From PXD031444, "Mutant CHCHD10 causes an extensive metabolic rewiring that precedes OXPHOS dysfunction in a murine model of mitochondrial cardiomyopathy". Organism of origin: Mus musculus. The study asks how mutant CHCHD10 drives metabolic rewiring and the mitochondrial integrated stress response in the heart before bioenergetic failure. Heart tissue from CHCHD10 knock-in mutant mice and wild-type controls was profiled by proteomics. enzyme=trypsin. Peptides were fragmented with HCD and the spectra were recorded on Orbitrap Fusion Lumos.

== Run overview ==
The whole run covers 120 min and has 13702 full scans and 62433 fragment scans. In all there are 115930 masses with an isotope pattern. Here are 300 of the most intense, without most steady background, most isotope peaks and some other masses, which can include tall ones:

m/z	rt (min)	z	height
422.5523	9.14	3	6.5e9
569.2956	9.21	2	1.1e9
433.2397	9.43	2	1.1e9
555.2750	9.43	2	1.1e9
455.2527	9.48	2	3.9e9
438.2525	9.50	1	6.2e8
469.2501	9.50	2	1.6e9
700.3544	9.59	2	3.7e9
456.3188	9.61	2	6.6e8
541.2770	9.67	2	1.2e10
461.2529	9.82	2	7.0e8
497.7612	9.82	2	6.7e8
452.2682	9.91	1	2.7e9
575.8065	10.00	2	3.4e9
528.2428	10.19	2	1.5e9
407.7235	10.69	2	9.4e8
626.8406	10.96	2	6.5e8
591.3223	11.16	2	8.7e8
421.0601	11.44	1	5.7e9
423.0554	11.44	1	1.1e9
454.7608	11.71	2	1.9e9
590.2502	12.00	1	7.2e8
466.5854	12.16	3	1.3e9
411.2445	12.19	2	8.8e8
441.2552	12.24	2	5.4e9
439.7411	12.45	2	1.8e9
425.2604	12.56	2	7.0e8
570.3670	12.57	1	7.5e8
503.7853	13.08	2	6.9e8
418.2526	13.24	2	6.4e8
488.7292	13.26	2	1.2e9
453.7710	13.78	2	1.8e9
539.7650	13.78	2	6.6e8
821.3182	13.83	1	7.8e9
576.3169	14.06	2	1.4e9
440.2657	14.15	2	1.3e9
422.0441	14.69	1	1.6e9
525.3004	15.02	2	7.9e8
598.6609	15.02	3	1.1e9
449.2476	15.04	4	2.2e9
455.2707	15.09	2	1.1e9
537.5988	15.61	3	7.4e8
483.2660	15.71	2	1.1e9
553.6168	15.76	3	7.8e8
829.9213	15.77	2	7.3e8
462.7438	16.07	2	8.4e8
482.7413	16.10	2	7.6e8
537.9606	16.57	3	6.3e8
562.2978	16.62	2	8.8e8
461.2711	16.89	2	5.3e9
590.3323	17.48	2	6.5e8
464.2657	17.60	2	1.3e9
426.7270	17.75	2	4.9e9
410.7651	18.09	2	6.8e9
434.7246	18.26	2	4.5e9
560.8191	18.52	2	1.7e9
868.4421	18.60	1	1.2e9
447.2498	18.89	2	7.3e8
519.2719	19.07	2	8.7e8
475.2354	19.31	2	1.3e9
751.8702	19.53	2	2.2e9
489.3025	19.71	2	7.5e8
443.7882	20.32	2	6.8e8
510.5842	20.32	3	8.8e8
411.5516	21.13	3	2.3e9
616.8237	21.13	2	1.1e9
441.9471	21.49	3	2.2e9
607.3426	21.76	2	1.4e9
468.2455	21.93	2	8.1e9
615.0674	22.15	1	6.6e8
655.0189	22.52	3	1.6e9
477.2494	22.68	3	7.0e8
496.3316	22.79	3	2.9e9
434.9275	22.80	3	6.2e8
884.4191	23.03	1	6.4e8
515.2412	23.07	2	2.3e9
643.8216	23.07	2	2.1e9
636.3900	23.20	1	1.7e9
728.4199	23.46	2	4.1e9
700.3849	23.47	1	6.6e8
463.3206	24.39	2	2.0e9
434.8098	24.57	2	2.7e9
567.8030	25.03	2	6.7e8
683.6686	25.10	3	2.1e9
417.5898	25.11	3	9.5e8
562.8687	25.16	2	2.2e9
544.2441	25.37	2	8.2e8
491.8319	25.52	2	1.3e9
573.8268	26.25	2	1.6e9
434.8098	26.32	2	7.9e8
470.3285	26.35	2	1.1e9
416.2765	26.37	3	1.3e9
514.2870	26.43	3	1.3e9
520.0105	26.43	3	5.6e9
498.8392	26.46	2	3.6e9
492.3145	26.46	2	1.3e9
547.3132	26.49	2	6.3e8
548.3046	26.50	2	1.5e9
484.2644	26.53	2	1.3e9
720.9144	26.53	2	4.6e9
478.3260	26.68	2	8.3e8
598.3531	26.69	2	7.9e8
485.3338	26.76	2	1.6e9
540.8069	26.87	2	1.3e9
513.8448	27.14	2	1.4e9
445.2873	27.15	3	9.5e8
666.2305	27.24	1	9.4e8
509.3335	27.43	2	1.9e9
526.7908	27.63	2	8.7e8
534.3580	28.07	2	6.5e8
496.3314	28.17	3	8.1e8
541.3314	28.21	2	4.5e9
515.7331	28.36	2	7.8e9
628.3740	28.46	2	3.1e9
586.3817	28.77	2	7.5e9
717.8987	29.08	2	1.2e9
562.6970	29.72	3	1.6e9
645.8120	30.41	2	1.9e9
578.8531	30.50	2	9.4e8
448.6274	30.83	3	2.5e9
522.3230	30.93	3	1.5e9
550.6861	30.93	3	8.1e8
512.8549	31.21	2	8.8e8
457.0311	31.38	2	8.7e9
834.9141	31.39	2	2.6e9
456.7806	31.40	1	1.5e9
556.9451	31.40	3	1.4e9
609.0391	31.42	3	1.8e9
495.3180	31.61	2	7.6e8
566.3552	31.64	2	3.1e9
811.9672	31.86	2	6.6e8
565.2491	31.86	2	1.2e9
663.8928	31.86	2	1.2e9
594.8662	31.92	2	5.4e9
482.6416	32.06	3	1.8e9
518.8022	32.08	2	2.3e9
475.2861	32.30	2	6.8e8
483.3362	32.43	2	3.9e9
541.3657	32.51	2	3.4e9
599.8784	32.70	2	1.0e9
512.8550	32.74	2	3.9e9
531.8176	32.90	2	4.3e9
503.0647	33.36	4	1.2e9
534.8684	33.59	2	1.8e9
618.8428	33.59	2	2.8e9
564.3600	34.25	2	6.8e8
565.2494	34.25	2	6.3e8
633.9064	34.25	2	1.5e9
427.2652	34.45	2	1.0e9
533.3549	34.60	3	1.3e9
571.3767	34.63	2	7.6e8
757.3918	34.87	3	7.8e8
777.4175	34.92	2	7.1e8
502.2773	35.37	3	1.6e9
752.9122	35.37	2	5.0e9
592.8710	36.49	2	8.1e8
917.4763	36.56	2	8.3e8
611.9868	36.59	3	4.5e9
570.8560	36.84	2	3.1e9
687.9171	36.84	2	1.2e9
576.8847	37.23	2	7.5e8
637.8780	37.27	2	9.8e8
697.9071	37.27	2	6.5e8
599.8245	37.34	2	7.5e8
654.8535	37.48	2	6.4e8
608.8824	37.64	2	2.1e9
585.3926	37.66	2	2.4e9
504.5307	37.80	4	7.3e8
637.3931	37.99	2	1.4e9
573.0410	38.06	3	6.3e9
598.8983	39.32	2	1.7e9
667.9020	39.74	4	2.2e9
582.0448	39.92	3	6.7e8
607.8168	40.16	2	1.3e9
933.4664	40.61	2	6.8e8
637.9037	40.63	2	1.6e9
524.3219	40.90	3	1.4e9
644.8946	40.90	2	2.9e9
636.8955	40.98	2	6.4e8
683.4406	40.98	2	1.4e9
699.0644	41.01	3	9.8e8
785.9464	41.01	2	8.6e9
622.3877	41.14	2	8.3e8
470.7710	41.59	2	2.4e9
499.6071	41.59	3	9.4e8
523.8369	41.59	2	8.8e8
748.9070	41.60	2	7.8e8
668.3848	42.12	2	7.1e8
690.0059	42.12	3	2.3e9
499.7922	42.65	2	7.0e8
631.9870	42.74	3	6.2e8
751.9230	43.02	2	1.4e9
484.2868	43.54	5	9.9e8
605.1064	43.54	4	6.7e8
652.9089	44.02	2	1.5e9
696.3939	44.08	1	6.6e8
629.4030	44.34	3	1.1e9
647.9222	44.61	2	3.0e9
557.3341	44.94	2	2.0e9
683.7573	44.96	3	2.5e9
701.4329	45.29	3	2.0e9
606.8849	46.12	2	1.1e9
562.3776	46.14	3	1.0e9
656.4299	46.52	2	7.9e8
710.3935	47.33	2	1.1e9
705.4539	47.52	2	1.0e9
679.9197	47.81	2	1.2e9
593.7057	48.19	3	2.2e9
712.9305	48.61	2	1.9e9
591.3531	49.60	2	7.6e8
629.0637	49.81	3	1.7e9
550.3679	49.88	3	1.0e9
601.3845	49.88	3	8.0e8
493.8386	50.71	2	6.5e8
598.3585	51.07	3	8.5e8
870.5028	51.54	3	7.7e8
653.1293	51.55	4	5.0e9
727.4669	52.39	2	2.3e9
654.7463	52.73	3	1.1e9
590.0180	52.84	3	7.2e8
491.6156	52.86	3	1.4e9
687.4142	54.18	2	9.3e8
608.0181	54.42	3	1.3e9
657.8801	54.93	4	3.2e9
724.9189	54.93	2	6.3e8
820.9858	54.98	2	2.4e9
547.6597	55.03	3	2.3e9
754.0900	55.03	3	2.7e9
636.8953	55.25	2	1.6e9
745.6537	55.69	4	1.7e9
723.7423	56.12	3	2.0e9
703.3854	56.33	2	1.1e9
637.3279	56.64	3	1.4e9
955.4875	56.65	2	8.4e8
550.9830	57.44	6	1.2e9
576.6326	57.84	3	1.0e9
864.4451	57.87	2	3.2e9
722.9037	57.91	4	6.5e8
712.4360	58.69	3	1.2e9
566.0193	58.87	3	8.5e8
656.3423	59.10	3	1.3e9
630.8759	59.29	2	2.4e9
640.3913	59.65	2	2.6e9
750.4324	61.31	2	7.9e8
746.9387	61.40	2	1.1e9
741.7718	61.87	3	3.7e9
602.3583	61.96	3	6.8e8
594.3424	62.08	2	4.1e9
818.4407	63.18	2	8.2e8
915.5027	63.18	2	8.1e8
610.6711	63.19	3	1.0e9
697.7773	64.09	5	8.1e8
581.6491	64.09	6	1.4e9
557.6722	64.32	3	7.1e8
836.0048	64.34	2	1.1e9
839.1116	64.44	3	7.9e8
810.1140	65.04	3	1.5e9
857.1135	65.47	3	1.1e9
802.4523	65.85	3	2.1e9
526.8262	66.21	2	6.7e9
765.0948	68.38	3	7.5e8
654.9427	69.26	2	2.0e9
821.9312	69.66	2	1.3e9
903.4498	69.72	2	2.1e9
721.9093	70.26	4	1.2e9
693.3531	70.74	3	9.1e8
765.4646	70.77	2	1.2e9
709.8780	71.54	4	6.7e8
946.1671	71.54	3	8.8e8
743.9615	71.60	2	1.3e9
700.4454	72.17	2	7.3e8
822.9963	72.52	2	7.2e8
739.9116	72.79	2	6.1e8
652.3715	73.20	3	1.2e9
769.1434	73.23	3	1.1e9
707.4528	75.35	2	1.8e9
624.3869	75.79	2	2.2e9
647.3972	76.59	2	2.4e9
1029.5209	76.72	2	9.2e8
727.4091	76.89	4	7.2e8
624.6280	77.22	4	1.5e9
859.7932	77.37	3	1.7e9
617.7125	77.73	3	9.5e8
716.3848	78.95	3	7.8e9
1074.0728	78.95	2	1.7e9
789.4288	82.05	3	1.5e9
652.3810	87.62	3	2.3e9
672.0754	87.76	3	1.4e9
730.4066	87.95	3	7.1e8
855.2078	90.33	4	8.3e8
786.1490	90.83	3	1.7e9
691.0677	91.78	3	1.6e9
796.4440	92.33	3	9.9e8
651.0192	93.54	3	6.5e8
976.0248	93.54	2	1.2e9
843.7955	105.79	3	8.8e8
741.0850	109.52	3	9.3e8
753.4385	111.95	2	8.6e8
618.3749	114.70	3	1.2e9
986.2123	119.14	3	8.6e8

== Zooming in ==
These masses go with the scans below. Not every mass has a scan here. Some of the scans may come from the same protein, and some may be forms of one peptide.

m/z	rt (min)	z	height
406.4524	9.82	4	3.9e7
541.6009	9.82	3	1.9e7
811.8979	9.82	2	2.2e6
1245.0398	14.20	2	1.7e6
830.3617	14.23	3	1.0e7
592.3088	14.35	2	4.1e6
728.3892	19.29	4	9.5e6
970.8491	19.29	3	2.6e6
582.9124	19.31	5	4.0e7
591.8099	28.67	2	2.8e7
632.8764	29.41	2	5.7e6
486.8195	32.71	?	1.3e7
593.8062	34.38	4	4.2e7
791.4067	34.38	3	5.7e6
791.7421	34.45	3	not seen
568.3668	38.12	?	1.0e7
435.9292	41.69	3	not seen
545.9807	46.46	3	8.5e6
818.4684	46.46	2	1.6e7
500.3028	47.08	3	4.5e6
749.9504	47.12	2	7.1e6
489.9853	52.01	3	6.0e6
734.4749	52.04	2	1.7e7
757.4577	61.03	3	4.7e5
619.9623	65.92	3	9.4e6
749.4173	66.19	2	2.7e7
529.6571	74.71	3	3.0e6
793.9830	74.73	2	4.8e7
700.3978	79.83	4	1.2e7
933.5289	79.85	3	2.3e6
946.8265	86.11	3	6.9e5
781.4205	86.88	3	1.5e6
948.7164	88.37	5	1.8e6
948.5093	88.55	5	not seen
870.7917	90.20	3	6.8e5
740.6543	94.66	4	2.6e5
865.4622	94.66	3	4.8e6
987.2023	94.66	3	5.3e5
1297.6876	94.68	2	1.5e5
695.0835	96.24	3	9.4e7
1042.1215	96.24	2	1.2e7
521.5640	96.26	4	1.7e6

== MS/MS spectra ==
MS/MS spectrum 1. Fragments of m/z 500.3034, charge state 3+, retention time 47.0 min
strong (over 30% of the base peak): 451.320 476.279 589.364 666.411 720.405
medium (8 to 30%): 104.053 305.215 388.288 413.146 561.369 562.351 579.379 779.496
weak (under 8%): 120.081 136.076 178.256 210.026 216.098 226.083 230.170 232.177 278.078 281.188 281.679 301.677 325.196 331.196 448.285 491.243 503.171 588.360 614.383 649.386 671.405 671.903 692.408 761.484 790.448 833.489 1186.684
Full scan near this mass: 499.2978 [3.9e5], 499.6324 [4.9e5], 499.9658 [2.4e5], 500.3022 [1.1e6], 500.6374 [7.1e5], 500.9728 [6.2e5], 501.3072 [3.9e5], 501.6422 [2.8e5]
Rank 1: (tmtpro)-GNIMLSQK(tmtpro)
Assignment confidence: secure
Source protein: Peroxisomal multifunctional enzyme type 2 (Hsd17b4, P51660)
Ion assignments:
- b3, 589.364
- y1, 451.320
- b2, 476.279
- b4, 720.405
- y3, 666.411
- a3, 561.369
- immonium M, 104.053
- y2, 579.379
- y2-17, 562.351
- y4, 779.496
- whole tag, 305.215
- y2-17^2+, 281.679
- a4, 692.408
- b5, 833.489
- internal SQ, 216.098
- y3-17, 649.386
- a2, 448.285
- y3-17^2+, 325.196
- y4-18, 761.484

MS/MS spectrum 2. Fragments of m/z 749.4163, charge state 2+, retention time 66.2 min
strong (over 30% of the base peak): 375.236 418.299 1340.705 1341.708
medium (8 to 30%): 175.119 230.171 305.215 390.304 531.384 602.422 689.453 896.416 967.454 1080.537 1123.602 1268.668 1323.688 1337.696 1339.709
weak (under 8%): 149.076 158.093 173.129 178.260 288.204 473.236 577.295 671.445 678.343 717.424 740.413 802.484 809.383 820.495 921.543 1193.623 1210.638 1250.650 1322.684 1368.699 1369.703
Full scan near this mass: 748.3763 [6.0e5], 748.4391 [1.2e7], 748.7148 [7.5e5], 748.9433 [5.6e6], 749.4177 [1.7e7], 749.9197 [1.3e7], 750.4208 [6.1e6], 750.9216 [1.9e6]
Rank 1: (tmtpro)-LIASMTSDSLR
Assignment confidence: secure
Source protein: Coagulation factor XIII A chain (F13a1, Q8BH61)
Ion assignments:
- y3, 375.236
- b1, 418.299
- y10, 1080.537
- y1, 175.119
- y9, 967.454
- b2, 531.384
- a1, 390.304
- b3, 602.422
- whole tag, 305.215
- b8, 1123.602
- y8, 896.416
- b4, 689.453
- parent-18^2+, 740.413
- b5, 820.495
- y1-17, 158.093
- y2, 288.204
- y7, 809.383
- b9, 1210.638
- b4-18, 671.445
- b6, 921.543
- y6, 678.343
- b5-18, 802.484
- y4-17, 473.236
- y5, 577.295

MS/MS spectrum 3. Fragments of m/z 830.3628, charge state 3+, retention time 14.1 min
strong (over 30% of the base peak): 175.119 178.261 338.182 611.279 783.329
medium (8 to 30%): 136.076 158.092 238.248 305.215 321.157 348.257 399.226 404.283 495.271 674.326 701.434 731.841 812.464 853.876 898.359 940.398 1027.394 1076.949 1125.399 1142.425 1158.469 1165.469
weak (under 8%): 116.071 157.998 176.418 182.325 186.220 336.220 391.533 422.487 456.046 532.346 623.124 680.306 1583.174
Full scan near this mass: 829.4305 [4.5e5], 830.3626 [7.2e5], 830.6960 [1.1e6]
Rank 1: (tmtpro)-VQGREDENDDEDGDSGEYR
Assignment confidence: secure
Source protein: Histidine rich calcium binding protein (Hrc, G5E8J6)
Ion assignments:
- y5, 611.279
- y7, 783.329
- y1, 175.119
- y2, 338.182
- y9, 1027.394
- b10^2+, 731.841
- y10, 1142.425
- b12^2+, 853.876
- b6^2+, 495.271
- b1, 404.283
- y1-17, 158.092
- immonium Y, 136.076
- b9^2+, 674.326
- y2-17, 321.157
- y8, 898.359
- y10-17, 1125.399
- whole tag, 305.215
- b2, 532.346

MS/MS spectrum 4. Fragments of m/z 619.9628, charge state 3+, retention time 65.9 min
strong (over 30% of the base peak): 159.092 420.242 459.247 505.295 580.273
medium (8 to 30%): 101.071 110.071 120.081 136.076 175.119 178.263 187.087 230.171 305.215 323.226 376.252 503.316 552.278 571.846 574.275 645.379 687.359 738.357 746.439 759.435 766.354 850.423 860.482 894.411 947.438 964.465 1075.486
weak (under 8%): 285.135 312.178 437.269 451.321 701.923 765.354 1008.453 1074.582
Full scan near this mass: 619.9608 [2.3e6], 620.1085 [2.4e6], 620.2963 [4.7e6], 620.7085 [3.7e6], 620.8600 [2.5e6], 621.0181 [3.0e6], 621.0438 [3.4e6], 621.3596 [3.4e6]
Rank 1: (tmtpro)-N(deam)C(cam)WQNYLDFHR
Assignment confidence: secure
Source protein: Cytochrome c oxidase subunit 6B1 (Cox6b1, P56391)
Ion assignments:
- b2, 580.273
- immonium W, 159.092
- y3, 459.247
- b1, 420.242
- y5, 687.359
- y4, 574.275
- y7, 964.465
- immonium Y, 136.076
- y1, 175.119
- y6, 850.423
- b3, 766.354
- immonium F, 120.081
- immonium H, 110.071
- immonium Q, 101.071
- a3, 738.357
- y7-17, 947.438
- whole tag, 305.215
- b4, 894.411
- a2, 552.278
- y2, 312.178
- b5, 1008.453
- internal FH, 285.135

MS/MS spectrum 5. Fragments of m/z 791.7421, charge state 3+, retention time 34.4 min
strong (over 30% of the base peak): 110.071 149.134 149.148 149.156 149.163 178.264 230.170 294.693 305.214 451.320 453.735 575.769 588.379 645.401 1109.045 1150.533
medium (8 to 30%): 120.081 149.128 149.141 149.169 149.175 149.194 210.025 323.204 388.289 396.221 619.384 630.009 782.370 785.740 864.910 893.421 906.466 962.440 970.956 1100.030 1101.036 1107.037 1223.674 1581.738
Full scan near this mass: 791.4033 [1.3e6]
Rank 1: (tmtpro)-ASRGDDEDISTEFGHK(tmtpro) selected as M+1
Assignment confidence: probable
Source protein: Histidine rich calcium binding protein (Hrc, G5E8J6)
Ion assignments:
- y1, 451.320
- b8^2+, 575.769
- b8, 1150.533
- y3, 645.401
- y2^2+, 294.693
- immonium H, 110.071
- b6^2+, 453.735
- y2, 588.379
- whole tag, 305.214
- b6, 906.466
- b5^2+, 396.221
- immonium F, 120.081
- y3^2+, 323.204
- b3, 619.384

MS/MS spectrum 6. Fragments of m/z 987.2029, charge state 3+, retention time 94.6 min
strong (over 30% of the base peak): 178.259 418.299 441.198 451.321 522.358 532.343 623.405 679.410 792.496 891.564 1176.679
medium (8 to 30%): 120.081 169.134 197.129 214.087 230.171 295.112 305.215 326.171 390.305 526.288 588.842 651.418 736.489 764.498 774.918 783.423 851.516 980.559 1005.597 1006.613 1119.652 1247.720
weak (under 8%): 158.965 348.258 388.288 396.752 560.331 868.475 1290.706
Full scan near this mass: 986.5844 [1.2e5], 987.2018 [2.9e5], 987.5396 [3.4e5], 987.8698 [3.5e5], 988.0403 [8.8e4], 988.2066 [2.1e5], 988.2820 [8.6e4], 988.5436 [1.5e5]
Rank 1: (tmtpro)-INFLVNNGGGQFM(ox)APVEDITAK(tmtpro)
Assignment confidence: secure
Source protein: Peroxisomal trans-2-enoyl-CoA reductase (Pecr, Q99MZ7)
Ion assignments:
- b4, 792.496
- y3, 623.405
- b5, 891.564
- y1, 451.321
- b3, 679.410
- b8, 1176.679
- y2, 522.358
- b1, 418.299
- internal PVED, 441.198
- b2, 532.343
- y4, 736.489
- y6, 980.559
- internal PV-28, 169.134
- b6, 1005.597
- internal PV, 197.129
- immonium F, 120.081
- a1, 390.305
- whole tag, 305.215
- y5, 851.516
- internal FM(ox), 295.112
- y8^2+, 588.842
- y9, 1247.720
- a4, 764.498
- a3, 651.418
- b7, 1119.652
- internal PVE, 326.171
- b10, 1290.706

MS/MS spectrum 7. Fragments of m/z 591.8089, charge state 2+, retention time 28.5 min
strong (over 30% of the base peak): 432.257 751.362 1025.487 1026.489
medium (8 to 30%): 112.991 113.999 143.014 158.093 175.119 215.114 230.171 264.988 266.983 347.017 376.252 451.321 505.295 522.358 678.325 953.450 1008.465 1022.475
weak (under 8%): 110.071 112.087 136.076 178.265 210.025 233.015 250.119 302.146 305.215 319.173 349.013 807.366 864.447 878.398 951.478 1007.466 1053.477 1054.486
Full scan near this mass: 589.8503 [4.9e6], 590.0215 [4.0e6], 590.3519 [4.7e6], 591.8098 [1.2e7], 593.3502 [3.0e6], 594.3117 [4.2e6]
Rank 1: (tmtpro)-AEMDLSGR
Assignment confidence: secure
Source protein: Coagulation factor XIII A chain (F13a1, Q8BH61)
Ion assignments:
- y4, 432.257
- b4, 751.362
- y1, 175.119
- y6, 678.325
- b2, 505.295
- y1-17, 158.093
- b1, 376.252
- y2-17, 215.114
- y3-17, 302.146
- b5, 864.447
- whole tag, 305.215
- y3, 319.173
- y7, 807.366
- b6, 951.478
- immonium R-17, 112.087

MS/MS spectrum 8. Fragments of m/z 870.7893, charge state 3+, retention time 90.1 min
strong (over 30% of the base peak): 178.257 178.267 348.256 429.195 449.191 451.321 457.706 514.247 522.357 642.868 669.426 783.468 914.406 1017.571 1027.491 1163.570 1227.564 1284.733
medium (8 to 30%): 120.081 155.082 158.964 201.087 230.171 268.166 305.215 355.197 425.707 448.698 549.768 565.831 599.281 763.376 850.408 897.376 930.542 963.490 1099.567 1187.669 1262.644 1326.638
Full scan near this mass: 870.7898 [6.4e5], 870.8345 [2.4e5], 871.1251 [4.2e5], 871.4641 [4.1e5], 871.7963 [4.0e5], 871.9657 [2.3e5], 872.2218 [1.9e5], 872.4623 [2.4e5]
Rank 1: (tmtpro)-SM(ox)M(ox)NGGLAEVPGLSFNFAK(tmtpro)
Assignment confidence: secure
Source protein: Peroxisomal multifunctional enzyme type 2 (Hsd17b4, P51660)
Ion assignments:
- y1, 451.321
- b6, 914.406
- y9, 1284.733
- y2, 522.357
- y4, 783.468
- y6, 1017.571
- b9, 1227.564
- y3, 669.426
- b9-64, 1163.570
- y9^2+, 642.868
- b7, 1027.491
- internal AE, 201.087
- b10-64, 1262.644
- y5, 930.542
- whole tag, 305.215
- internal PG, 155.082
- internal PGLS, 355.197
- b7-64, 963.490
- immonium F, 120.081
- b10, 1326.638
- b6-17, 897.376
- b6-64, 850.408
- internal PGL, 268.166
- y8, 1187.669
- y7^2+, 565.831

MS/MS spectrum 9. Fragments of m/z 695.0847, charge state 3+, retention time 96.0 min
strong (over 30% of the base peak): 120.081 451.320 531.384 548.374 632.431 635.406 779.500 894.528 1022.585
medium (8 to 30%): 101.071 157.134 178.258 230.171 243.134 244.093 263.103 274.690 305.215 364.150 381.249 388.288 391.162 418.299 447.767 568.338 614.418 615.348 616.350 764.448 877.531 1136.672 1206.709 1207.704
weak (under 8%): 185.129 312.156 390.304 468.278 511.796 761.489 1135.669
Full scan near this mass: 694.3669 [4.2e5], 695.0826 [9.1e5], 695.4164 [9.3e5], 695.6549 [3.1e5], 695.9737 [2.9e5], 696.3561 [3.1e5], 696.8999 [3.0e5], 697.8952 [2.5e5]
Rank 1: (tmtpro)-ILTFDQLALESPK(tmtpro)
Assignment confidence: secure
Source protein: Large ribosomal subunit protein eL18 (Rpl18, P35980)
Ion assignments:
- y2, 548.374
- b3, 632.431
- b6, 1022.585
- b2, 531.384
- y1, 451.320
- y3, 635.406
- b4, 779.500
- immonium F, 120.081
- b5, 894.528
- b1, 418.299
- internal FD, 263.103
- y4, 764.448
- y2^2+, 274.690
- internal DQ, 244.093
- whole tag, 305.215
- internal TFD, 364.150
- internal FDQ, 391.162
- b3-18, 614.418
- y5, 877.531
- internal LA-28, 157.134
- b8 M+1, 1207.704
- b8, 1206.709
- b7 M+1, 1136.672
- internal LE, 243.134
- immonium Q, 101.071
- b4-18, 761.489
- internal LA, 185.129
- b7, 1135.669
- a1, 390.304

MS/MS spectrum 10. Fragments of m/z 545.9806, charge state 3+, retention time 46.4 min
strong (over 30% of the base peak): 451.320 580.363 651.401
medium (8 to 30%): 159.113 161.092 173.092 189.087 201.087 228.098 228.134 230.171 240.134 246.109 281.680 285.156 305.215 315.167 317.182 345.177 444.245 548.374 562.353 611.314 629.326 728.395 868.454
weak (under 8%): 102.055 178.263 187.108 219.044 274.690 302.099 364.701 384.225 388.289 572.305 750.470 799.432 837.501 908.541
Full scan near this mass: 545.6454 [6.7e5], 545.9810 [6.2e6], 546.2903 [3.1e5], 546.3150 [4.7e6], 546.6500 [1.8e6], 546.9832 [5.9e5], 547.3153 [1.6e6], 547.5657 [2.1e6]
Rank 1: TSGVVQGVASVAEK(tmtpro)
Assignment confidence: secure
Source protein: Beta-synuclein (Sncb, Q91ZZ3)
Ion assignments:
- y1, 451.320
- y3, 651.401
- y2, 580.363
- b7, 629.326
- y2-18^2+, 281.680
- a4, 317.182
- y2-18, 562.353
- b4, 345.177
- b8, 728.395
- internal AE-28, 173.092
- b10-18, 868.454
- a2, 161.092
- b3-18, 228.098
- whole tag, 305.215
- internal VQ, 228.134
- internal VQG, 285.156
- b2, 189.087
- internal AE, 201.087
- internal SV-28, 159.113
- b3, 246.109
- b7-18, 611.314
- internal GVAS, 315.167
- b5, 444.245
- y4, 750.470
- y5, 837.501
- b6, 572.305
- b9, 799.432
- immonium E, 102.055
- internal GVVQ, 384.225
- internal SV, 187.108
- y6, 908.541

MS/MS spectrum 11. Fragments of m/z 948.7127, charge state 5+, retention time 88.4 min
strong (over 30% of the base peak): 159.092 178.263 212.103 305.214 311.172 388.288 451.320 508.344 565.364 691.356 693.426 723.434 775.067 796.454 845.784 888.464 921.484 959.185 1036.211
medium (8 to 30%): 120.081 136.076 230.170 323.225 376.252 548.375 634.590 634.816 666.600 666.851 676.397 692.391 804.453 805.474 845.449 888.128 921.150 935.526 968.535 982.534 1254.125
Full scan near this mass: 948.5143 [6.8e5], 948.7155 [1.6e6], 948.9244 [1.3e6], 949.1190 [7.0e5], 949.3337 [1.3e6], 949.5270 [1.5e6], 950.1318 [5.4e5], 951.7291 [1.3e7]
Rank 1: (tmtpro)-AGSTALYWAC(cam)HGGHK(tmtpro)DIVEVLFTQPNVELNQQNK(tmtpro) selected as M+2
Assignment confidence: probable
Source protein: Osteoclast-stimulating factor 1 (Ostf1, Q62422)
Ion assignments:
- y2, 565.364
- b19^3+ M+1, 888.464
- y1, 451.320
- b20^3+ M+1, 921.484
- internal PNV, 311.172
- immonium W, 159.092
- y3, 693.426
- whole tag, 305.214
- y5, 935.526
- b6, 805.474
- y4-17, 804.453
- immonium F, 120.081
- immonium Y, 136.076
- b5, 692.391
- b1, 376.252
- b7, 968.535
- y3-17, 676.397
- b19^3+, 888.128
- b20^3+, 921.150

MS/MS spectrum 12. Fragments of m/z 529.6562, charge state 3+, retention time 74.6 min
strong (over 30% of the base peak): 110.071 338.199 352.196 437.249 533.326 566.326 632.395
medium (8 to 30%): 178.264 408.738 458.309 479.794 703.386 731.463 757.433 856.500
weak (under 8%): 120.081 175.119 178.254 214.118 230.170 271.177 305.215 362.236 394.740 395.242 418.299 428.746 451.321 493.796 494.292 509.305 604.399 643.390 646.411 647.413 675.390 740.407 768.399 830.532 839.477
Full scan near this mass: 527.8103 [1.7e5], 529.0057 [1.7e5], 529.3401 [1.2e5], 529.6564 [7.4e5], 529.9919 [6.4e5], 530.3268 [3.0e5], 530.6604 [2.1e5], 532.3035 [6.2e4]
Rank 1: (tmtpro)-IDVVVNNAGILR
Assignment confidence: secure
Source protein: Peroxisomal multifunctional enzyme type 2 (Hsd17b4, P51660)
Ion assignments:
- b3, 632.395
- b2, 533.326
- b4, 731.463
- y7, 757.433
- y8, 856.500
- y4, 458.309
- y6, 643.390
- y7-17, 740.407
- y1, 175.119
- y8-17, 839.477
- b1, 418.299
- b5, 830.532
- a3, 604.399
- y2-17, 271.177
- whole tag, 305.215

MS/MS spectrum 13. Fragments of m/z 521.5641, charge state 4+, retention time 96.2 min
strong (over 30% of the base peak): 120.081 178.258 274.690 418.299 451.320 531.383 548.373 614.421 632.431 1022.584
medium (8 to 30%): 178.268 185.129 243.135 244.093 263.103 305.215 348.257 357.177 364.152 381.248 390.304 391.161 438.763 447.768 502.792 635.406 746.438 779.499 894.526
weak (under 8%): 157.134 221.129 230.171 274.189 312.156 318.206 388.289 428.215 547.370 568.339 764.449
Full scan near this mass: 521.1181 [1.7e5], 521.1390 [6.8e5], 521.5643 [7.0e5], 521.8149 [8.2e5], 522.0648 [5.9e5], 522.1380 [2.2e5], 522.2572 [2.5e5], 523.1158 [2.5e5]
The same neutral mass as scan 9, at another charge and at about the same time. The peaks in common include scan 9's b4, b5, b6, y1, y2, y2^2+, y3 and y4.
Rank 1: (tmtpro)-ILTFDQLALESPK(tmtpro)
Assignment confidence: secure
Source protein: Large ribosomal subunit protein eL18 (Rpl18, P35980)
Ion assignments:
- y2, 548.373
- y2^2+, 274.690
- y1, 451.320
- b1, 418.299
- b3, 632.431
- immonium F, 120.081
- b2, 531.383
- b6, 1022.584
- b3-18, 614.421
- y3, 635.406
- internal DQ, 244.093
- b4, 779.499
- internal FD, 263.103
- internal LA, 185.129
- b5, 894.526
- a1, 390.304
- internal FDQ, 391.161
- whole tag, 305.215
- y4-18, 746.438
- internal DQL, 357.177
- internal LE, 243.135
- internal TFD, 364.152
- internal LA-28, 157.134
- y4, 764.449
- y3^2+, 318.206
- internal DQLA, 428.215

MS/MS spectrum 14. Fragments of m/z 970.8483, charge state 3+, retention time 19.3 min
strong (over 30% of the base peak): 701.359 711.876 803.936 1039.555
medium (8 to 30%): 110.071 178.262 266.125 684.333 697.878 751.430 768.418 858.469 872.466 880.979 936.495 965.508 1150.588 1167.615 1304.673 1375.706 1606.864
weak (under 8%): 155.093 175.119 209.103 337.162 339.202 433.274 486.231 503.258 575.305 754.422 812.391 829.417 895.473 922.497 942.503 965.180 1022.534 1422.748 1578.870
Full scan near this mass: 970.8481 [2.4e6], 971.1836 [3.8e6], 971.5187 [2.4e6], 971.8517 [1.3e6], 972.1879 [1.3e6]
Rank 1: (tmtpro)-QGHREPVQGEIAHQPLQPTGPSSR
Assignment confidence: probable
Source protein: Histidine rich calcium binding protein (Hrc, G5E8J6)
Ion assignments:
- y10, 1039.555
- b10^2+, 711.876
- y7, 701.359
- b12^2+, 803.936
- b14^2+, 936.495
- b11^2+, 768.418
- y11, 1167.615
- immonium H, 110.071
- b13^2+, 872.466
- parent-17^3+ M+1, 965.508
- b12, 1606.864
- internal HQ, 266.125
- y7-17, 684.333
- y12, 1304.673
- y13, 1375.706
- y11-17, 1150.588
- a12, 1578.870
- b10, 1422.748
- y8, 829.417
- y5, 503.258
- y1, 175.119
- y10-17, 1022.534
- internal AH, 209.103
- y9, 942.503
- b1, 433.274
- parent-17^3+, 965.180
- internal QPL, 339.202
- y8-17, 812.391
- y5-17, 486.231
- internal AHQ, 337.162
- y11-18^2+, 575.305
- b5-17, 895.473

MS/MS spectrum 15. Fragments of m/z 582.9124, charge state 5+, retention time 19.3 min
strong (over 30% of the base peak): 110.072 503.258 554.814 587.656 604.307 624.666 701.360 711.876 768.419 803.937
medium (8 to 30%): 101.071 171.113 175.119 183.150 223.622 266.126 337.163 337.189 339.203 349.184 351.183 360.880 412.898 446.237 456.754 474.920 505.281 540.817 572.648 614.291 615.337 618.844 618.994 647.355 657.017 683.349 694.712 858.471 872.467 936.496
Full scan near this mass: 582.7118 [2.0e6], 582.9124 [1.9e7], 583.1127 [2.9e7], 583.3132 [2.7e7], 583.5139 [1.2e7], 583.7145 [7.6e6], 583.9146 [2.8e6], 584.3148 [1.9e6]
The same neutral mass as scan 14, in a different charge state and at about the same time. The peaks in common include that scan's b10^2+, b11^2+, b12^2+, b13^2+, b14^2+, y1, y5 and y7.
Rank 1: (tmtpro)-QGHREPVQGEIAHQPLQPTGPSSR
Assignment confidence: secure
Source protein: Histidine rich calcium binding protein (Hrc, G5E8J6)
Ion assignments:
- y7, 701.360
- b12^2+, 803.937
- b14^3+, 624.666
- y5, 503.258
- b10^2+, 711.876
- immonium H, 110.072
- b11^2+, 768.419
- y6, 604.307
- b7^2+, 554.814
- y4, 446.237
- immonium Q, 101.071
- b13^2+, 872.467
- y7-18, 683.349
- y7^2+, 351.183
- b6^3+, 337.189
- internal HQ, 266.126
- b14^2+, 936.496
- internal QPL, 339.203
- b9^2+, 647.355
- b10^3+, 474.920
- b8^2+, 618.844
- y3, 349.184
- b5^2+, 456.754
- b16^3+, 694.712
- b8^3+, 412.898
- b6^2+, 505.281
- y4^2+, 223.622
- internal AHQ, 337.163
- b15^3+, 657.017
- y1, 175.119

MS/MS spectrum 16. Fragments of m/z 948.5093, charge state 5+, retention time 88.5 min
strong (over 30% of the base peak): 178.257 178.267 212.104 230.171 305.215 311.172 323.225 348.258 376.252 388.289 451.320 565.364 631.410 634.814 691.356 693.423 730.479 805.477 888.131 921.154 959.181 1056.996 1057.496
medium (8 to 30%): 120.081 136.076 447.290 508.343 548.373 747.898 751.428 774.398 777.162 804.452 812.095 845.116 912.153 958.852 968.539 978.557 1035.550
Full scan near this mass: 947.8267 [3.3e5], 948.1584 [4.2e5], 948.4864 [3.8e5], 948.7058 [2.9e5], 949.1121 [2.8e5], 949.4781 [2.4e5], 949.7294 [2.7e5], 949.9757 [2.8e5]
Rank 1: (tmtpro)-AGSTALYWAC(cam)HGGHK(tmtpro)DIVEVLFTQPNVELNQQNK(tmtpro) selected as M+1
Assignment confidence: favoured
Source protein: Osteoclast-stimulating factor 1 (Ostf1, Q62422), if the peptide is right
Ion assignments:
- y1, 451.320
- y2, 565.364
- b19^3+, 888.131
- b20^3+, 921.154
- whole tag, 305.215
- b21^3+ M+1, 959.181
- b1, 376.252
- b6, 805.477
- a1, 348.258
- y3, 693.423
- internal PNV, 311.172
- immonium F, 120.081
- b16^3+, 774.398
- b17^3+, 812.095
- immonium Y, 136.076
- b18^3+, 845.116
- b21^3+, 958.852
- y4-17, 804.452
- b7, 968.539

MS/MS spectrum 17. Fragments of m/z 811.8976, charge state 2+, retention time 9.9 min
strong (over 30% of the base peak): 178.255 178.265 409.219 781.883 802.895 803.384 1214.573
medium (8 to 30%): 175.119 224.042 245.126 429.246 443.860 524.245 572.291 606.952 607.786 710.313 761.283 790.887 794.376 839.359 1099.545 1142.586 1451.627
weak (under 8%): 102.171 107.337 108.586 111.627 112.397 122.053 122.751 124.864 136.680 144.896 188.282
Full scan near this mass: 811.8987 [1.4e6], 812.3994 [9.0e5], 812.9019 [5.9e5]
Rank 1: (tmtpro)-GHREEGEDFSR
Assignment confidence: secure
Source protein: Histidine rich calcium binding protein (Hrc, G5E8J6)
Ion assignments:
- y3, 409.219
- parent-17^2+, 803.384
- b8, 1214.573
- parent-18^2+, 802.895
- y1, 175.119
- y6, 710.313
- y7, 839.359
- b7, 1099.545
- y4, 524.245
- b8^2+, 607.786
- y2-17, 245.126

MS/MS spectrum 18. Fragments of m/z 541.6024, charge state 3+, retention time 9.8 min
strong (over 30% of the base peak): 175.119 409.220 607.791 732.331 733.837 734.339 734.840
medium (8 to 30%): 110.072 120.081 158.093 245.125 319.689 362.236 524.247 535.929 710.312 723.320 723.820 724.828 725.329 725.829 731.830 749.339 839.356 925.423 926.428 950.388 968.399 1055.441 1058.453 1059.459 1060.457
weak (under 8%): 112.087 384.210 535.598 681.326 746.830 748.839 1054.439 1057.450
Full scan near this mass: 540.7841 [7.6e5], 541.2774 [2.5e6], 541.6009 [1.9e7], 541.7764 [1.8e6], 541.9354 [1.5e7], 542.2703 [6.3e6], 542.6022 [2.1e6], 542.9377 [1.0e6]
The same neutral mass as scan 17, at another charge and at about the same time. The peaks in common include scan 17's b8^2+, y1, y3, y4, y6 and y7.
Rank 1: (tmtpro)-GHREEGEDFSR
Assignment confidence: secure
Source protein: Histidine rich calcium binding protein (Hrc, G5E8J6)
Ion assignments:
- y3, 409.220
- b8^2+, 607.791
- y1, 175.119
- y6, 710.312
- y8, 968.399
- parent-17^3+, 535.929
- immonium F, 120.081
- y1-17, 158.093
- y4, 524.247
- y7, 839.356
- b3-17^2+, 319.689
- immonium H, 110.072
- y2-17, 245.125
- b1, 362.236
- y8-18, 950.388
- b9^2+, 681.326
- immonium R-17, 112.087
- parent-18^3+, 535.598
- b4-17^2+, 384.210

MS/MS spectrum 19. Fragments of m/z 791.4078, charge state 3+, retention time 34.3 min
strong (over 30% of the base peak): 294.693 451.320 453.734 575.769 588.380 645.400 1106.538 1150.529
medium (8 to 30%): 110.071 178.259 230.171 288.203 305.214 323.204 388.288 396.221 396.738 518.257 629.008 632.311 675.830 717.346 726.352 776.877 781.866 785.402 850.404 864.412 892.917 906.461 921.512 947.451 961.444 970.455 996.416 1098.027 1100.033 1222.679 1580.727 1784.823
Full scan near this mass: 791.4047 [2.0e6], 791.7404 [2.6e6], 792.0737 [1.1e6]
Rank 1: (tmtpro)-ASRGDDEDISTEFGHK(tmtpro)
Assignment confidence: secure
Source protein: Histidine rich calcium binding protein (Hrc, G5E8J6)
Ion assignments:
- b8^2+, 575.769
- y1, 451.320
- b8, 1150.529
- y3, 645.400
- y2, 588.380
- y2^2+, 294.693
- b6^2+, 453.734
- b6, 906.461
- y4^2+, 396.738
- whole tag, 305.214
- immonium H, 110.071
- b13^2+, 864.412
- y3^2+, 323.204
- y8, 1222.679
- b14^2+, 892.917
- b14, 1784.823
- parent-18^3+, 785.402
- b12-18^2+, 781.866
- b15^2+, 961.444
- b11^2+, 726.352
- y5, 921.512
- b9^2+, 632.311
- b5^2+, 396.221
- b11-18^2+, 717.346
- b12, 1580.727
- b10^2+, 675.830
- b7^2+, 518.257

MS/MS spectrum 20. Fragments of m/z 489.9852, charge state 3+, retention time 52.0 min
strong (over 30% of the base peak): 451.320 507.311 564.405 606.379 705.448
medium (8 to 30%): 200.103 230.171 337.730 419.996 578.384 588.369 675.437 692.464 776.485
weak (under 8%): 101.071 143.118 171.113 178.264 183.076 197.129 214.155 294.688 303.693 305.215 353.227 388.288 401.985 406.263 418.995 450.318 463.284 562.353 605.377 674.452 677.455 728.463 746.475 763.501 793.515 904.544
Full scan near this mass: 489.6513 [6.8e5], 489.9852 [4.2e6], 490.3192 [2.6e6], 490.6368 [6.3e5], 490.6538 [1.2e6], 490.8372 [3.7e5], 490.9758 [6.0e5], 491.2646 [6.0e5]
Rank 1: (tmtpro)-TTVVAQLK(tmtpro)
Assignment confidence: secure
Source protein: Eukaryotic translation initiation factor 3 subunit E (Eif3e, P60229)
Ion assignments:
- b3, 606.379
- y1, 451.320
- b4, 705.448
- y2, 564.405
- b2, 507.311
- b5, 776.485
- a3, 578.384
- y3-17, 675.437
- internal AQ, 200.103
- b3-18, 588.369
- y3, 692.464
- b1, 406.263
- whole tag, 305.215
- y4, 763.501
- b6, 904.544
- immonium Q, 101.071
- internal VA, 171.113
- a4, 677.455
- internal VA-28, 143.118
- y4-17, 746.475
- y3-18, 674.452

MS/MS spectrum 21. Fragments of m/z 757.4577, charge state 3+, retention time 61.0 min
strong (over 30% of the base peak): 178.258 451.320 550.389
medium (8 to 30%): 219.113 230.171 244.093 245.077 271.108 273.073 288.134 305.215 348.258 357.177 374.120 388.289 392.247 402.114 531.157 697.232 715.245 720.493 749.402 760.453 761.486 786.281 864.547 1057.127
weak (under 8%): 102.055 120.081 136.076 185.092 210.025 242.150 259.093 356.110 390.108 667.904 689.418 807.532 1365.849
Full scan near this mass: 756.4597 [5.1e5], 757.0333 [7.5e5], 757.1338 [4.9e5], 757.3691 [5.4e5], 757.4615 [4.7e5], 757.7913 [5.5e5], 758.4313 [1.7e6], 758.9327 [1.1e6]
Rank 1: (tmtpro)-SLEDPLGINSGK(tmtpro)K(tmtpro)
Assignment confidence: probable
Source protein: Integrin alpha-1 (Itga1, Q3V3R4)
Ion assignments:
- y1, 451.320
- b4, 749.402
- whole tag, 305.215
- b1, 392.247
- y9^2+, 761.486
- immonium E, 102.055

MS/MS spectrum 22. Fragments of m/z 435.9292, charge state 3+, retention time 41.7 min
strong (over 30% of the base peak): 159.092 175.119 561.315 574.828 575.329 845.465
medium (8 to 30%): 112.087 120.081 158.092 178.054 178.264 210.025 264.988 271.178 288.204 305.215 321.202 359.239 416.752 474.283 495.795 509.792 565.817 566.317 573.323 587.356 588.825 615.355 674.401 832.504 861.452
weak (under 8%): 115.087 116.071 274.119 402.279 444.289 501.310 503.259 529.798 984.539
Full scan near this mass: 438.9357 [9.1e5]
Rank 1: (tmtpro)-RGNLSWLR
Assignment confidence: secure
Source protein: Osteoclast-stimulating factor 1 (Ostf1, Q62422)
Ion assignments:
- y1, 175.119
- immonium W, 159.092
- y7, 845.465
- y4, 561.315
- b3-17, 615.355
- b5^2+, 416.752
- y1-17, 158.092
- y3, 474.283
- b6^2+, 509.792
- y2, 288.204
- whole tag, 305.215
- y2-17, 271.178
- y5, 674.401
- b5, 832.504
- immonium R-17, 112.087
- b2-17, 501.310
- internal SW, 274.119

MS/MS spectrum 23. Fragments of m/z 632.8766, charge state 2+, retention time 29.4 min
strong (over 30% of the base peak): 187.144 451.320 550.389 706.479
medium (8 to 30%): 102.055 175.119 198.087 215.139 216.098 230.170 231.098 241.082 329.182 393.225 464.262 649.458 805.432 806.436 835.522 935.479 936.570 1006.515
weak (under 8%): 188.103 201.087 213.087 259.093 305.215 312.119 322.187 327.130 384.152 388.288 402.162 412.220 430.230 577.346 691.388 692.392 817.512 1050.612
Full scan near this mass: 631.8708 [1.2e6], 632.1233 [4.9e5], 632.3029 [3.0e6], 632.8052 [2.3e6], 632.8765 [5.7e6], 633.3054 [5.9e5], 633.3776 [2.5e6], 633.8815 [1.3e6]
Rank 1: TLNTEGVVK(tmtpro)
Assignment confidence: secure
Source protein: Coagulation factor XIII A chain (F13a1, Q8BH61)
Ion assignments:
- y2, 550.389
- y1, 451.320
- y4, 706.479
- a2, 187.144
- b2, 215.139
- y5, 835.522
- internal NT, 216.098
- internal TE, 231.098
- y3, 649.458
- y6, 936.570
- internal NT-18, 198.087
- b3, 329.182
- immonium E, 102.055
- whole tag, 305.215
- b4-18, 412.220
- internal TE-18, 213.087
- internal NT-28, 188.103
- internal NTEG, 402.162
- y5-18, 817.512
- b4, 430.230
- y7, 1050.612

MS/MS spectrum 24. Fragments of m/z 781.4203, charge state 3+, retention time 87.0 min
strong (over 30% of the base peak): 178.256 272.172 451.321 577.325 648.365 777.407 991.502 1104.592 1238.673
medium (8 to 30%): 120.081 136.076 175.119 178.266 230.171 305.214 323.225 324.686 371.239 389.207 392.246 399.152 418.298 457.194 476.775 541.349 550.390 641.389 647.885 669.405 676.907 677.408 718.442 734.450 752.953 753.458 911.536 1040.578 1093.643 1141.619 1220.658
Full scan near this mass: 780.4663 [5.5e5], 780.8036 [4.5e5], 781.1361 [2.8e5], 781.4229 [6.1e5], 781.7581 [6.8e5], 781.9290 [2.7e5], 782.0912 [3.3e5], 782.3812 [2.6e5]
Rank 1: (tmtpro)-SNAAEVDLPTEELQGLVPR
Assignment confidence: secure
Source protein: Coagulation factor XIII A chain (F13a1, Q8BH61)
Ion assignments:
- y11, 1238.673
- b7, 991.502
- b5, 777.407
- y2, 272.172
- b4, 648.365
- b3, 577.325
- b8, 1104.592
- y10, 1141.619
- y9, 1040.578
- y3, 371.239
- y5, 541.349
- y8, 911.536
- whole tag, 305.214
- y1, 175.119
- y6, 669.405
- internal PTEE, 457.194
- y11-18, 1220.658
- b1, 392.246

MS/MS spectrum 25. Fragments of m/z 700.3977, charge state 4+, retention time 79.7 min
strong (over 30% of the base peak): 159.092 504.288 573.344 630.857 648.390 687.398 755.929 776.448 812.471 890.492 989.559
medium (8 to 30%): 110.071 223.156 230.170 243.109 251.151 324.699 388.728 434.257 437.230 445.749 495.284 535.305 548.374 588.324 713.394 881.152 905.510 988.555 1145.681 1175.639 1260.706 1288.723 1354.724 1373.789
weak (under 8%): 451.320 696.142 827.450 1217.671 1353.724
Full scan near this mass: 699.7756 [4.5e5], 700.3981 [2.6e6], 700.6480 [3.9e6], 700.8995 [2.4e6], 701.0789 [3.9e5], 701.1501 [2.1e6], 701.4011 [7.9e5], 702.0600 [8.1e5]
Rank 1: (tmtpro)-ETLQNVWIHLDGPGVMRPK(tmtpro)
Assignment confidence: secure
Source protein: Coagulation factor XIII A chain (F13a1, Q8BH61)
Ion assignments:
- y11^2+, 755.929
- y8^2+, 573.344
- b6, 989.559
- y10^2+, 687.398
- b5, 890.492
- y9^2+, 630.857
- immonium W, 159.092
- y12^2+, 812.471
- b3, 648.390
- b4, 776.448
- y11^3+, 504.288
- y13^2+, 905.510
- b2, 535.305
- immonium H, 110.071
- internal IH, 251.151
- y8, 1145.681
- y2, 548.374
- b7, 1175.639
- b8, 1288.723
- y9, 1260.706
- b9^2+, 713.394
- internal IH-28, 223.156
- b1, 434.257
- internal WIH, 437.230
- y10, 1373.789
- internal QN, 243.109
- parent-17^4+, 696.142
- y1, 451.320
- b11^2+, 827.450

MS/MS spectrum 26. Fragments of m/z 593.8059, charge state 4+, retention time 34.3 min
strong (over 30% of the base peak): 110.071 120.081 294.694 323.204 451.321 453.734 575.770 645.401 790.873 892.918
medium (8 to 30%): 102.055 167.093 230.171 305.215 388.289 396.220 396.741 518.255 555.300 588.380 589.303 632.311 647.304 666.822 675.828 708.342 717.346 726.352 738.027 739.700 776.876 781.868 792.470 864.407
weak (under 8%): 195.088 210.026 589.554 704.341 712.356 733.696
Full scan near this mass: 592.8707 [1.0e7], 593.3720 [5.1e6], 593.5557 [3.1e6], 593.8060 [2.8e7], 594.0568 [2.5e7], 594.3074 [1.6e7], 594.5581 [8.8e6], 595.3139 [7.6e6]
Same neutral mass as scan 19, at another charge and at about the same time. The peaks in common include scan 19's b13^2+, b14^2+, y1, y2, y2^2+, y3, y3^2+ and y4^2+.
Rank 1: (tmtpro)-ASRGDDEDISTEFGHK(tmtpro)
Assignment confidence: secure
Source protein: Histidine rich calcium binding protein (Hrc, G5E8J6)
Ion assignments:
- y1, 451.321
- b8^2+, 575.770
- y2^2+, 294.694
- b12^2+, 790.873
- immonium H, 110.071
- b6^2+, 453.734
- y3, 645.401
- immonium F, 120.081
- y3^2+, 323.204
- b14^2+, 892.918
- b11-18^2+, 717.346
- b9^2+, 632.311
- y2, 588.380
- y4^2+, 396.741
- b10^2+, 675.828
- b11^2+, 726.352
- b12-18^2+, 781.868
- b10-18^2+, 666.822
- whole tag, 305.215
- y4, 792.470
- b13^2+, 864.407
- b5^2+, 396.220
- immonium E, 102.055
- parent-18^4+, 589.303
- b7^2+, 518.255
- y7^2+, 555.300
- internal GH-28, 167.093
- internal GH, 195.088
- parent-17^4+, 589.554

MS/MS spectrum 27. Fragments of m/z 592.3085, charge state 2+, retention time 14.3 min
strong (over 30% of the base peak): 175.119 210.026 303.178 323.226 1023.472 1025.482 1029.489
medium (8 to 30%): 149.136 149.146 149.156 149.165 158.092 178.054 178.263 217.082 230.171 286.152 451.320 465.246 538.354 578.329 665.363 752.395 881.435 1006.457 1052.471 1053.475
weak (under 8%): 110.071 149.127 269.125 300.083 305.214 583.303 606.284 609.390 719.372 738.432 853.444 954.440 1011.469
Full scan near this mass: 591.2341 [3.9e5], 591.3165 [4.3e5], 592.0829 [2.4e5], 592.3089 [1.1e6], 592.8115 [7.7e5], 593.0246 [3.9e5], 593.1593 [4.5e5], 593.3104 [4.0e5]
Rank 1: (tmtpro)-C(cam)LSSEQR
Assignment confidence: secure
Source protein: Sorbin and SH3 domain containing 1 (Sorbs1, A0A5F8MPJ2)
Ion assignments:
- y2, 303.178
- y1, 175.119
- b5, 881.435
- b1, 465.246
- y2-17, 286.152
- b2, 578.329
- b3, 665.363
- b4, 752.395
- y1-17, 158.092
- y5, 606.284
- whole tag, 305.214
- a5, 853.444
- y6, 719.372
- parent-18^2+, 583.303

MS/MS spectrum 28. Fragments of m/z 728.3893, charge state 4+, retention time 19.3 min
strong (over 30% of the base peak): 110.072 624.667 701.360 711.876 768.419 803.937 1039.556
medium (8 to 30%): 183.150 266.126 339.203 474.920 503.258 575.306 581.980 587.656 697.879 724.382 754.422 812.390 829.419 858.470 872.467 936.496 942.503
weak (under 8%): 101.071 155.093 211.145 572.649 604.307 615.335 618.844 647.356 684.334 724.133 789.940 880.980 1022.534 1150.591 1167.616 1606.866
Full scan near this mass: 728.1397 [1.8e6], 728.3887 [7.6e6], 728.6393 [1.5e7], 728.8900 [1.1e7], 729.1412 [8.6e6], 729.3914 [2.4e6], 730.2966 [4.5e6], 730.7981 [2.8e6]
The same neutral mass as scan 15, at another charge and at about the same time. The peaks in common include scan 15's b11^2+, b12^2+, b13^2+, b14^2+, b14^3+, y5, y6 and y7.
Rank 1: (tmtpro)-QGHREPVQGEIAHQPLQPTGPSSR
Assignment confidence: secure
Source protein: Histidine rich calcium binding protein (Hrc, G5E8J6)
Ion assignments:
- b12^2+, 803.937
- y10, 1039.556
- y7, 701.360
- b10^2+, 711.876
- immonium H, 110.072
- b11^2+, 768.419
- b14^3+, 624.667
- y8, 829.419
- b13^2+, 872.467
- internal QPL, 339.203
- b13^3+, 581.980
- y9, 942.503
- b14^2+, 936.496
- b10^3+, 474.920
- internal HQ, 266.126
- y11-18^2+, 575.306
- parent-17^4+ M+1, 724.382
- internal PL-28, 183.150
- y8-17, 812.390
- y5, 503.258
- immonium Q, 101.071
- y7-17, 684.334
- y6, 604.307
- internal PL, 211.145
- b8^2+, 618.844
- y11, 1167.616
- b9^2+, 647.356
- b12, 1606.866
- y10-17, 1022.534
- y11-17, 1150.591
- parent-17^4+, 724.133

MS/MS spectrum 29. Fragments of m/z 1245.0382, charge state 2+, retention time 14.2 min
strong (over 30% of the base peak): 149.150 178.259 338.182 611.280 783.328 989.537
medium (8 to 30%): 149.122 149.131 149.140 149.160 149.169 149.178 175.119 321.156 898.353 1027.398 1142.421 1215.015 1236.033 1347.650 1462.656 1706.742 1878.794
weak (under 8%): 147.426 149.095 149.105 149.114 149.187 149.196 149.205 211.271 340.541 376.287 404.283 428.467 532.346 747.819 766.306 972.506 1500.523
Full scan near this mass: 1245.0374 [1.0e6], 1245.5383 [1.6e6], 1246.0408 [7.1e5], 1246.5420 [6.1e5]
The same neutral mass as scan 3, in a different charge state and at about the same time. The peaks in common include that scan's b2, y1, y2, y5, y7, y8, y9 and y10.
Rank 1: (tmtpro)-VQGREDENDDEDGDSGEYR
Assignment confidence: secure
Source protein: Histidine rich calcium binding protein (Hrc, G5E8J6)
Ion assignments:
- y5, 611.280
- y7, 783.328
- y2, 338.182
- b6, 989.537
- parent-18^2+, 1236.033
- b12, 1706.742
- y10, 1142.421
- y9, 1027.398
- y1, 175.119
- y8, 898.353
- b9, 1347.650
- b14, 1878.794
- y2-17, 321.156
- b1, 404.283
- b6-17, 972.506
- y13, 1500.523
- a1, 376.287
- y7-17, 766.306
- b2, 532.346

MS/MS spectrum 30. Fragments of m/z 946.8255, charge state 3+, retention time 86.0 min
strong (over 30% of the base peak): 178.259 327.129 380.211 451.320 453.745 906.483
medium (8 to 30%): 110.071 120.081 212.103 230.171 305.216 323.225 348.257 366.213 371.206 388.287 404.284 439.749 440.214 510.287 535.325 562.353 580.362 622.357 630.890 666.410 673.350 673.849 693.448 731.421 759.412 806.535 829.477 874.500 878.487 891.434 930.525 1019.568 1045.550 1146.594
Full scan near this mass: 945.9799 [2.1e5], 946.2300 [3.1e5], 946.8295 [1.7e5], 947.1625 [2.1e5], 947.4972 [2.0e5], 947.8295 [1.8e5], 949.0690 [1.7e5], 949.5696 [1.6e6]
Rank 1: (tmtpro)-VMSHFLPNDLSFTDTYSQK(tmtpro)
Assignment confidence: secure
Source protein: DDB1- and CUL4-associated factor 11 (Dcaf11, Q91VU6)
Ion assignments:
- b4^2+, 380.211
- y1, 451.320
- b5^2+, 453.745
- internal PND, 327.129
- b5, 906.483
- b6, 1019.568
- b4, 759.412
- b3, 622.357
- y3, 666.410
- immonium H, 110.071
- whole tag, 305.216
- b2, 535.325
- immonium F, 120.081
- a5, 878.487
- b9^2+ M+1, 673.849
- y4, 829.477
- y5, 930.525
- y2-17, 562.353
- b1, 404.284
- internal LPND, 440.214
- b9^2+, 673.350
- b6^2+, 510.287
- b4-18^2+, 371.206
- y6, 1045.550
- y7, 1146.594
- internal PN, 212.103
- a4, 731.421

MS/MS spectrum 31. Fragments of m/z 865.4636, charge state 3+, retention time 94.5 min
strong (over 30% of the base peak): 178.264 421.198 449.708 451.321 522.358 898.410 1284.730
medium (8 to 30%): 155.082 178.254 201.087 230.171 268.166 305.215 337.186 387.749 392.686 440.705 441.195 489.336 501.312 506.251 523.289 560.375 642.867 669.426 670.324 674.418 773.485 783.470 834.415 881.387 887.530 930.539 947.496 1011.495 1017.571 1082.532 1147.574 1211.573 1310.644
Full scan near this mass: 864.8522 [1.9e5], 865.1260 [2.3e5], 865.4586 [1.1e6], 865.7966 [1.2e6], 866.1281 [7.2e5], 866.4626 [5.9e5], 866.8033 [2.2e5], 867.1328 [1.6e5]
Against scan 8, the neutral mass is about 15.98 Da lighter. Recurring here: that scan's y1, y2, y3, y4, y5, y6, y9 and y9^2+. Moved by the same mass: scan 8's b6 to 898.410, b7 to 1011.495, b9 to 1211.573, b10 to 1310.644.
Rank 1: (tmtpro)-SMM(ox)NGGLAEVPGLSFNFAK(tmtpro)
Assignment confidence: probable
Source protein: Peroxisomal multifunctional enzyme type 2 (Hsd17b4, P51660)
Ion assignments:
- b6, 898.410
- y2, 522.358
- y1, 451.321
- y9, 1284.730
- y4, 783.470
- y3, 669.426
- b9-64, 1147.574
- b9, 1211.573
- b7, 1011.495
- internal AE, 201.087
- y6, 1017.571
- internal PG, 155.082
- y9^2+, 642.867
- b6-64, 834.415
- b2, 523.289
- whole tag, 305.215
- b3, 670.324
- b10, 1310.644
- b8, 1082.532
- internal PGL, 268.166
- y5, 930.539
- b7-64, 947.496
- b6-17, 881.387

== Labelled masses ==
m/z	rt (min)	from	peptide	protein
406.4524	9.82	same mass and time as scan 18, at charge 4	(tmtpro)-GHREEGEDFSR	Hrc
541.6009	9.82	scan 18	(tmtpro)-GHREEGEDFSR	Hrc
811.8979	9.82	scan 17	(tmtpro)-GHREEGEDFSR	Hrc
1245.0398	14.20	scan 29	(tmtpro)-VQGREDENDDEDGDSGEYR	Hrc
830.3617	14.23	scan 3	(tmtpro)-VQGREDENDDEDGDSGEYR	Hrc
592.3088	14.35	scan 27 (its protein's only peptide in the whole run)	(tmtpro)-C(cam)LSSEQR	Sorbs1 (rests on one peptide)
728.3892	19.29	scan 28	(tmtpro)-QGHREPVQGEIAHQPLQPTGPSSR	Hrc
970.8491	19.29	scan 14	(tmtpro)-QGHREPVQGEIAHQPLQPTGPSSR	Hrc
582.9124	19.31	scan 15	(tmtpro)-QGHREPVQGEIAHQPLQPTGPSSR	Hrc
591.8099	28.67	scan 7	(tmtpro)-AEMDLSGR	F13a1
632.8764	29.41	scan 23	TLNTEGVVK(tmtpro)	F13a1
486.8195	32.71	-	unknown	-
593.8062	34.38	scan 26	(tmtpro)-ASRGDDEDISTEFGHK(tmtpro)	Hrc
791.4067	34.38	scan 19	(tmtpro)-ASRGDDEDISTEFGHK(tmtpro)	Hrc
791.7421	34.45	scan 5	(tmtpro)-ASRGDDEDISTEFGHK(tmtpro) selected as M+1	Hrc
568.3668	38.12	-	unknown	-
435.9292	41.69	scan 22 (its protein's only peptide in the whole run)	(tmtpro)-RGNLSWLR	Ostf1 (rests on one peptide)
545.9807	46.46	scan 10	TSGVVQGVASVAEK(tmtpro)	Sncb
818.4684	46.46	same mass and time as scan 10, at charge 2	TSGVVQGVASVAEK(tmtpro)	Sncb
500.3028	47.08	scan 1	(tmtpro)-GNIMLSQK(tmtpro)	Hsd17b4
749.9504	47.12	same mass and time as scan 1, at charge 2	(tmtpro)-GNIMLSQK(tmtpro)	Hsd17b4
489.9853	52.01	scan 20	(tmtpro)-TTVVAQLK(tmtpro)	Eif3e
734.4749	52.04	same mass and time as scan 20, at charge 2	(tmtpro)-TTVVAQLK(tmtpro)	Eif3e
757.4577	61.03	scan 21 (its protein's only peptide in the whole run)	(tmtpro)-SLEDPLGINSGK(tmtpro)K(tmtpro)	Itga1 (rests on one peptide)
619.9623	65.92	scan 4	(tmtpro)-N(deam)C(cam)WQNYLDFHR	Cox6b1
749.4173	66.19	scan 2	(tmtpro)-LIASMTSDSLR	F13a1
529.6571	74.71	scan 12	(tmtpro)-IDVVVNNAGILR	Hsd17b4
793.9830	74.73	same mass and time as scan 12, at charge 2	(tmtpro)-IDVVVNNAGILR	Hsd17b4
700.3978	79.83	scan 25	(tmtpro)-ETLQNVWIHLDGPGVMRPK(tmtpro)	F13a1
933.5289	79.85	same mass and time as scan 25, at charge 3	(tmtpro)-ETLQNVWIHLDGPGVMRPK(tmtpro)	F13a1
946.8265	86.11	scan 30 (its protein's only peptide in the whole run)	(tmtpro)-VMSHFLPNDLSFTDTYSQK(tmtpro)	Dcaf11 (rests on one peptide)
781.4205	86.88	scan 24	(tmtpro)-SNAAEVDLPTEELQGLVPR	F13a1
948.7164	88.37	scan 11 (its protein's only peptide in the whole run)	(tmtpro)-AGSTALYWAC(cam)HGGHK(tmtpro)DIVEVLFTQPNVELNQQNK(tmtpro) selected as M+2	Ostf1 (rests on one peptide)
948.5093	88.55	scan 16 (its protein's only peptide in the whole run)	(tmtpro)-AGSTALYWAC(cam)HGGHK(tmtpro)DIVEVLFTQPNVELNQQNK(tmtpro) selected as M+1 (uncertain)	Ostf1, if the peptide is right (rests on one peptide)
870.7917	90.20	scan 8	(tmtpro)-SM(ox)M(ox)NGGLAEVPGLSFNFAK(tmtpro)	Hsd17b4
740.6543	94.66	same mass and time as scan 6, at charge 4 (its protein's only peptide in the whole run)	(tmtpro)-INFLVNNGGGQFM(ox)APVEDITAK(tmtpro)	Pecr (rests on one peptide)
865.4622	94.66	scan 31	(tmtpro)-SMM(ox)NGGLAEVPGLSFNFAK(tmtpro)	Hsd17b4
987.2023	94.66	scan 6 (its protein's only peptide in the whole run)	(tmtpro)-INFLVNNGGGQFM(ox)APVEDITAK(tmtpro)	Pecr (rests on one peptide)
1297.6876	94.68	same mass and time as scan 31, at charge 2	(tmtpro)-SMM(ox)NGGLAEVPGLSFNFAK(tmtpro)	Hsd17b4
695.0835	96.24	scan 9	(tmtpro)-ILTFDQLALESPK(tmtpro)	Rpl18
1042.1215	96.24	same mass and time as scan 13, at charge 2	(tmtpro)-ILTFDQLALESPK(tmtpro)	Rpl18
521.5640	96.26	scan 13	(tmtpro)-ILTFDQLALESPK(tmtpro)	Rpl18

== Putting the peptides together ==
- Scans 1, 8, 12 and 31: 3 peptides of Peroxisomal multifunctional enzyme type 2 (Hsd17b4, P51660). These scans cover residues 93-104, 384-402 and 717-724 of its 735 residues.
- Scans 2, 7, 23, 24 and 25: 5 peptides of Coagulation factor XIII A chain (F13a1, Q8BH61). These scans cover residues 20-38, 246-253, 506-514, 659-677 and 706-716 of its 732 residues.
- Scans 3, 5, 14, 15, 17, 18, 19, 26, 28 and 29: 4 peptides of Histidine rich calcium binding protein (Hrc, G5E8J6). These scans cover residues 72-82, 258-276, 465-480 and 495-518 of its 738 residues.
- Scans 11 and 22: 2 peptides of Osteoclast-stimulating factor 1 (Ostf1, Q62422). These scans cover residues 83-90 and 105-138 of its 215 residues. Scan 16 may belong here too.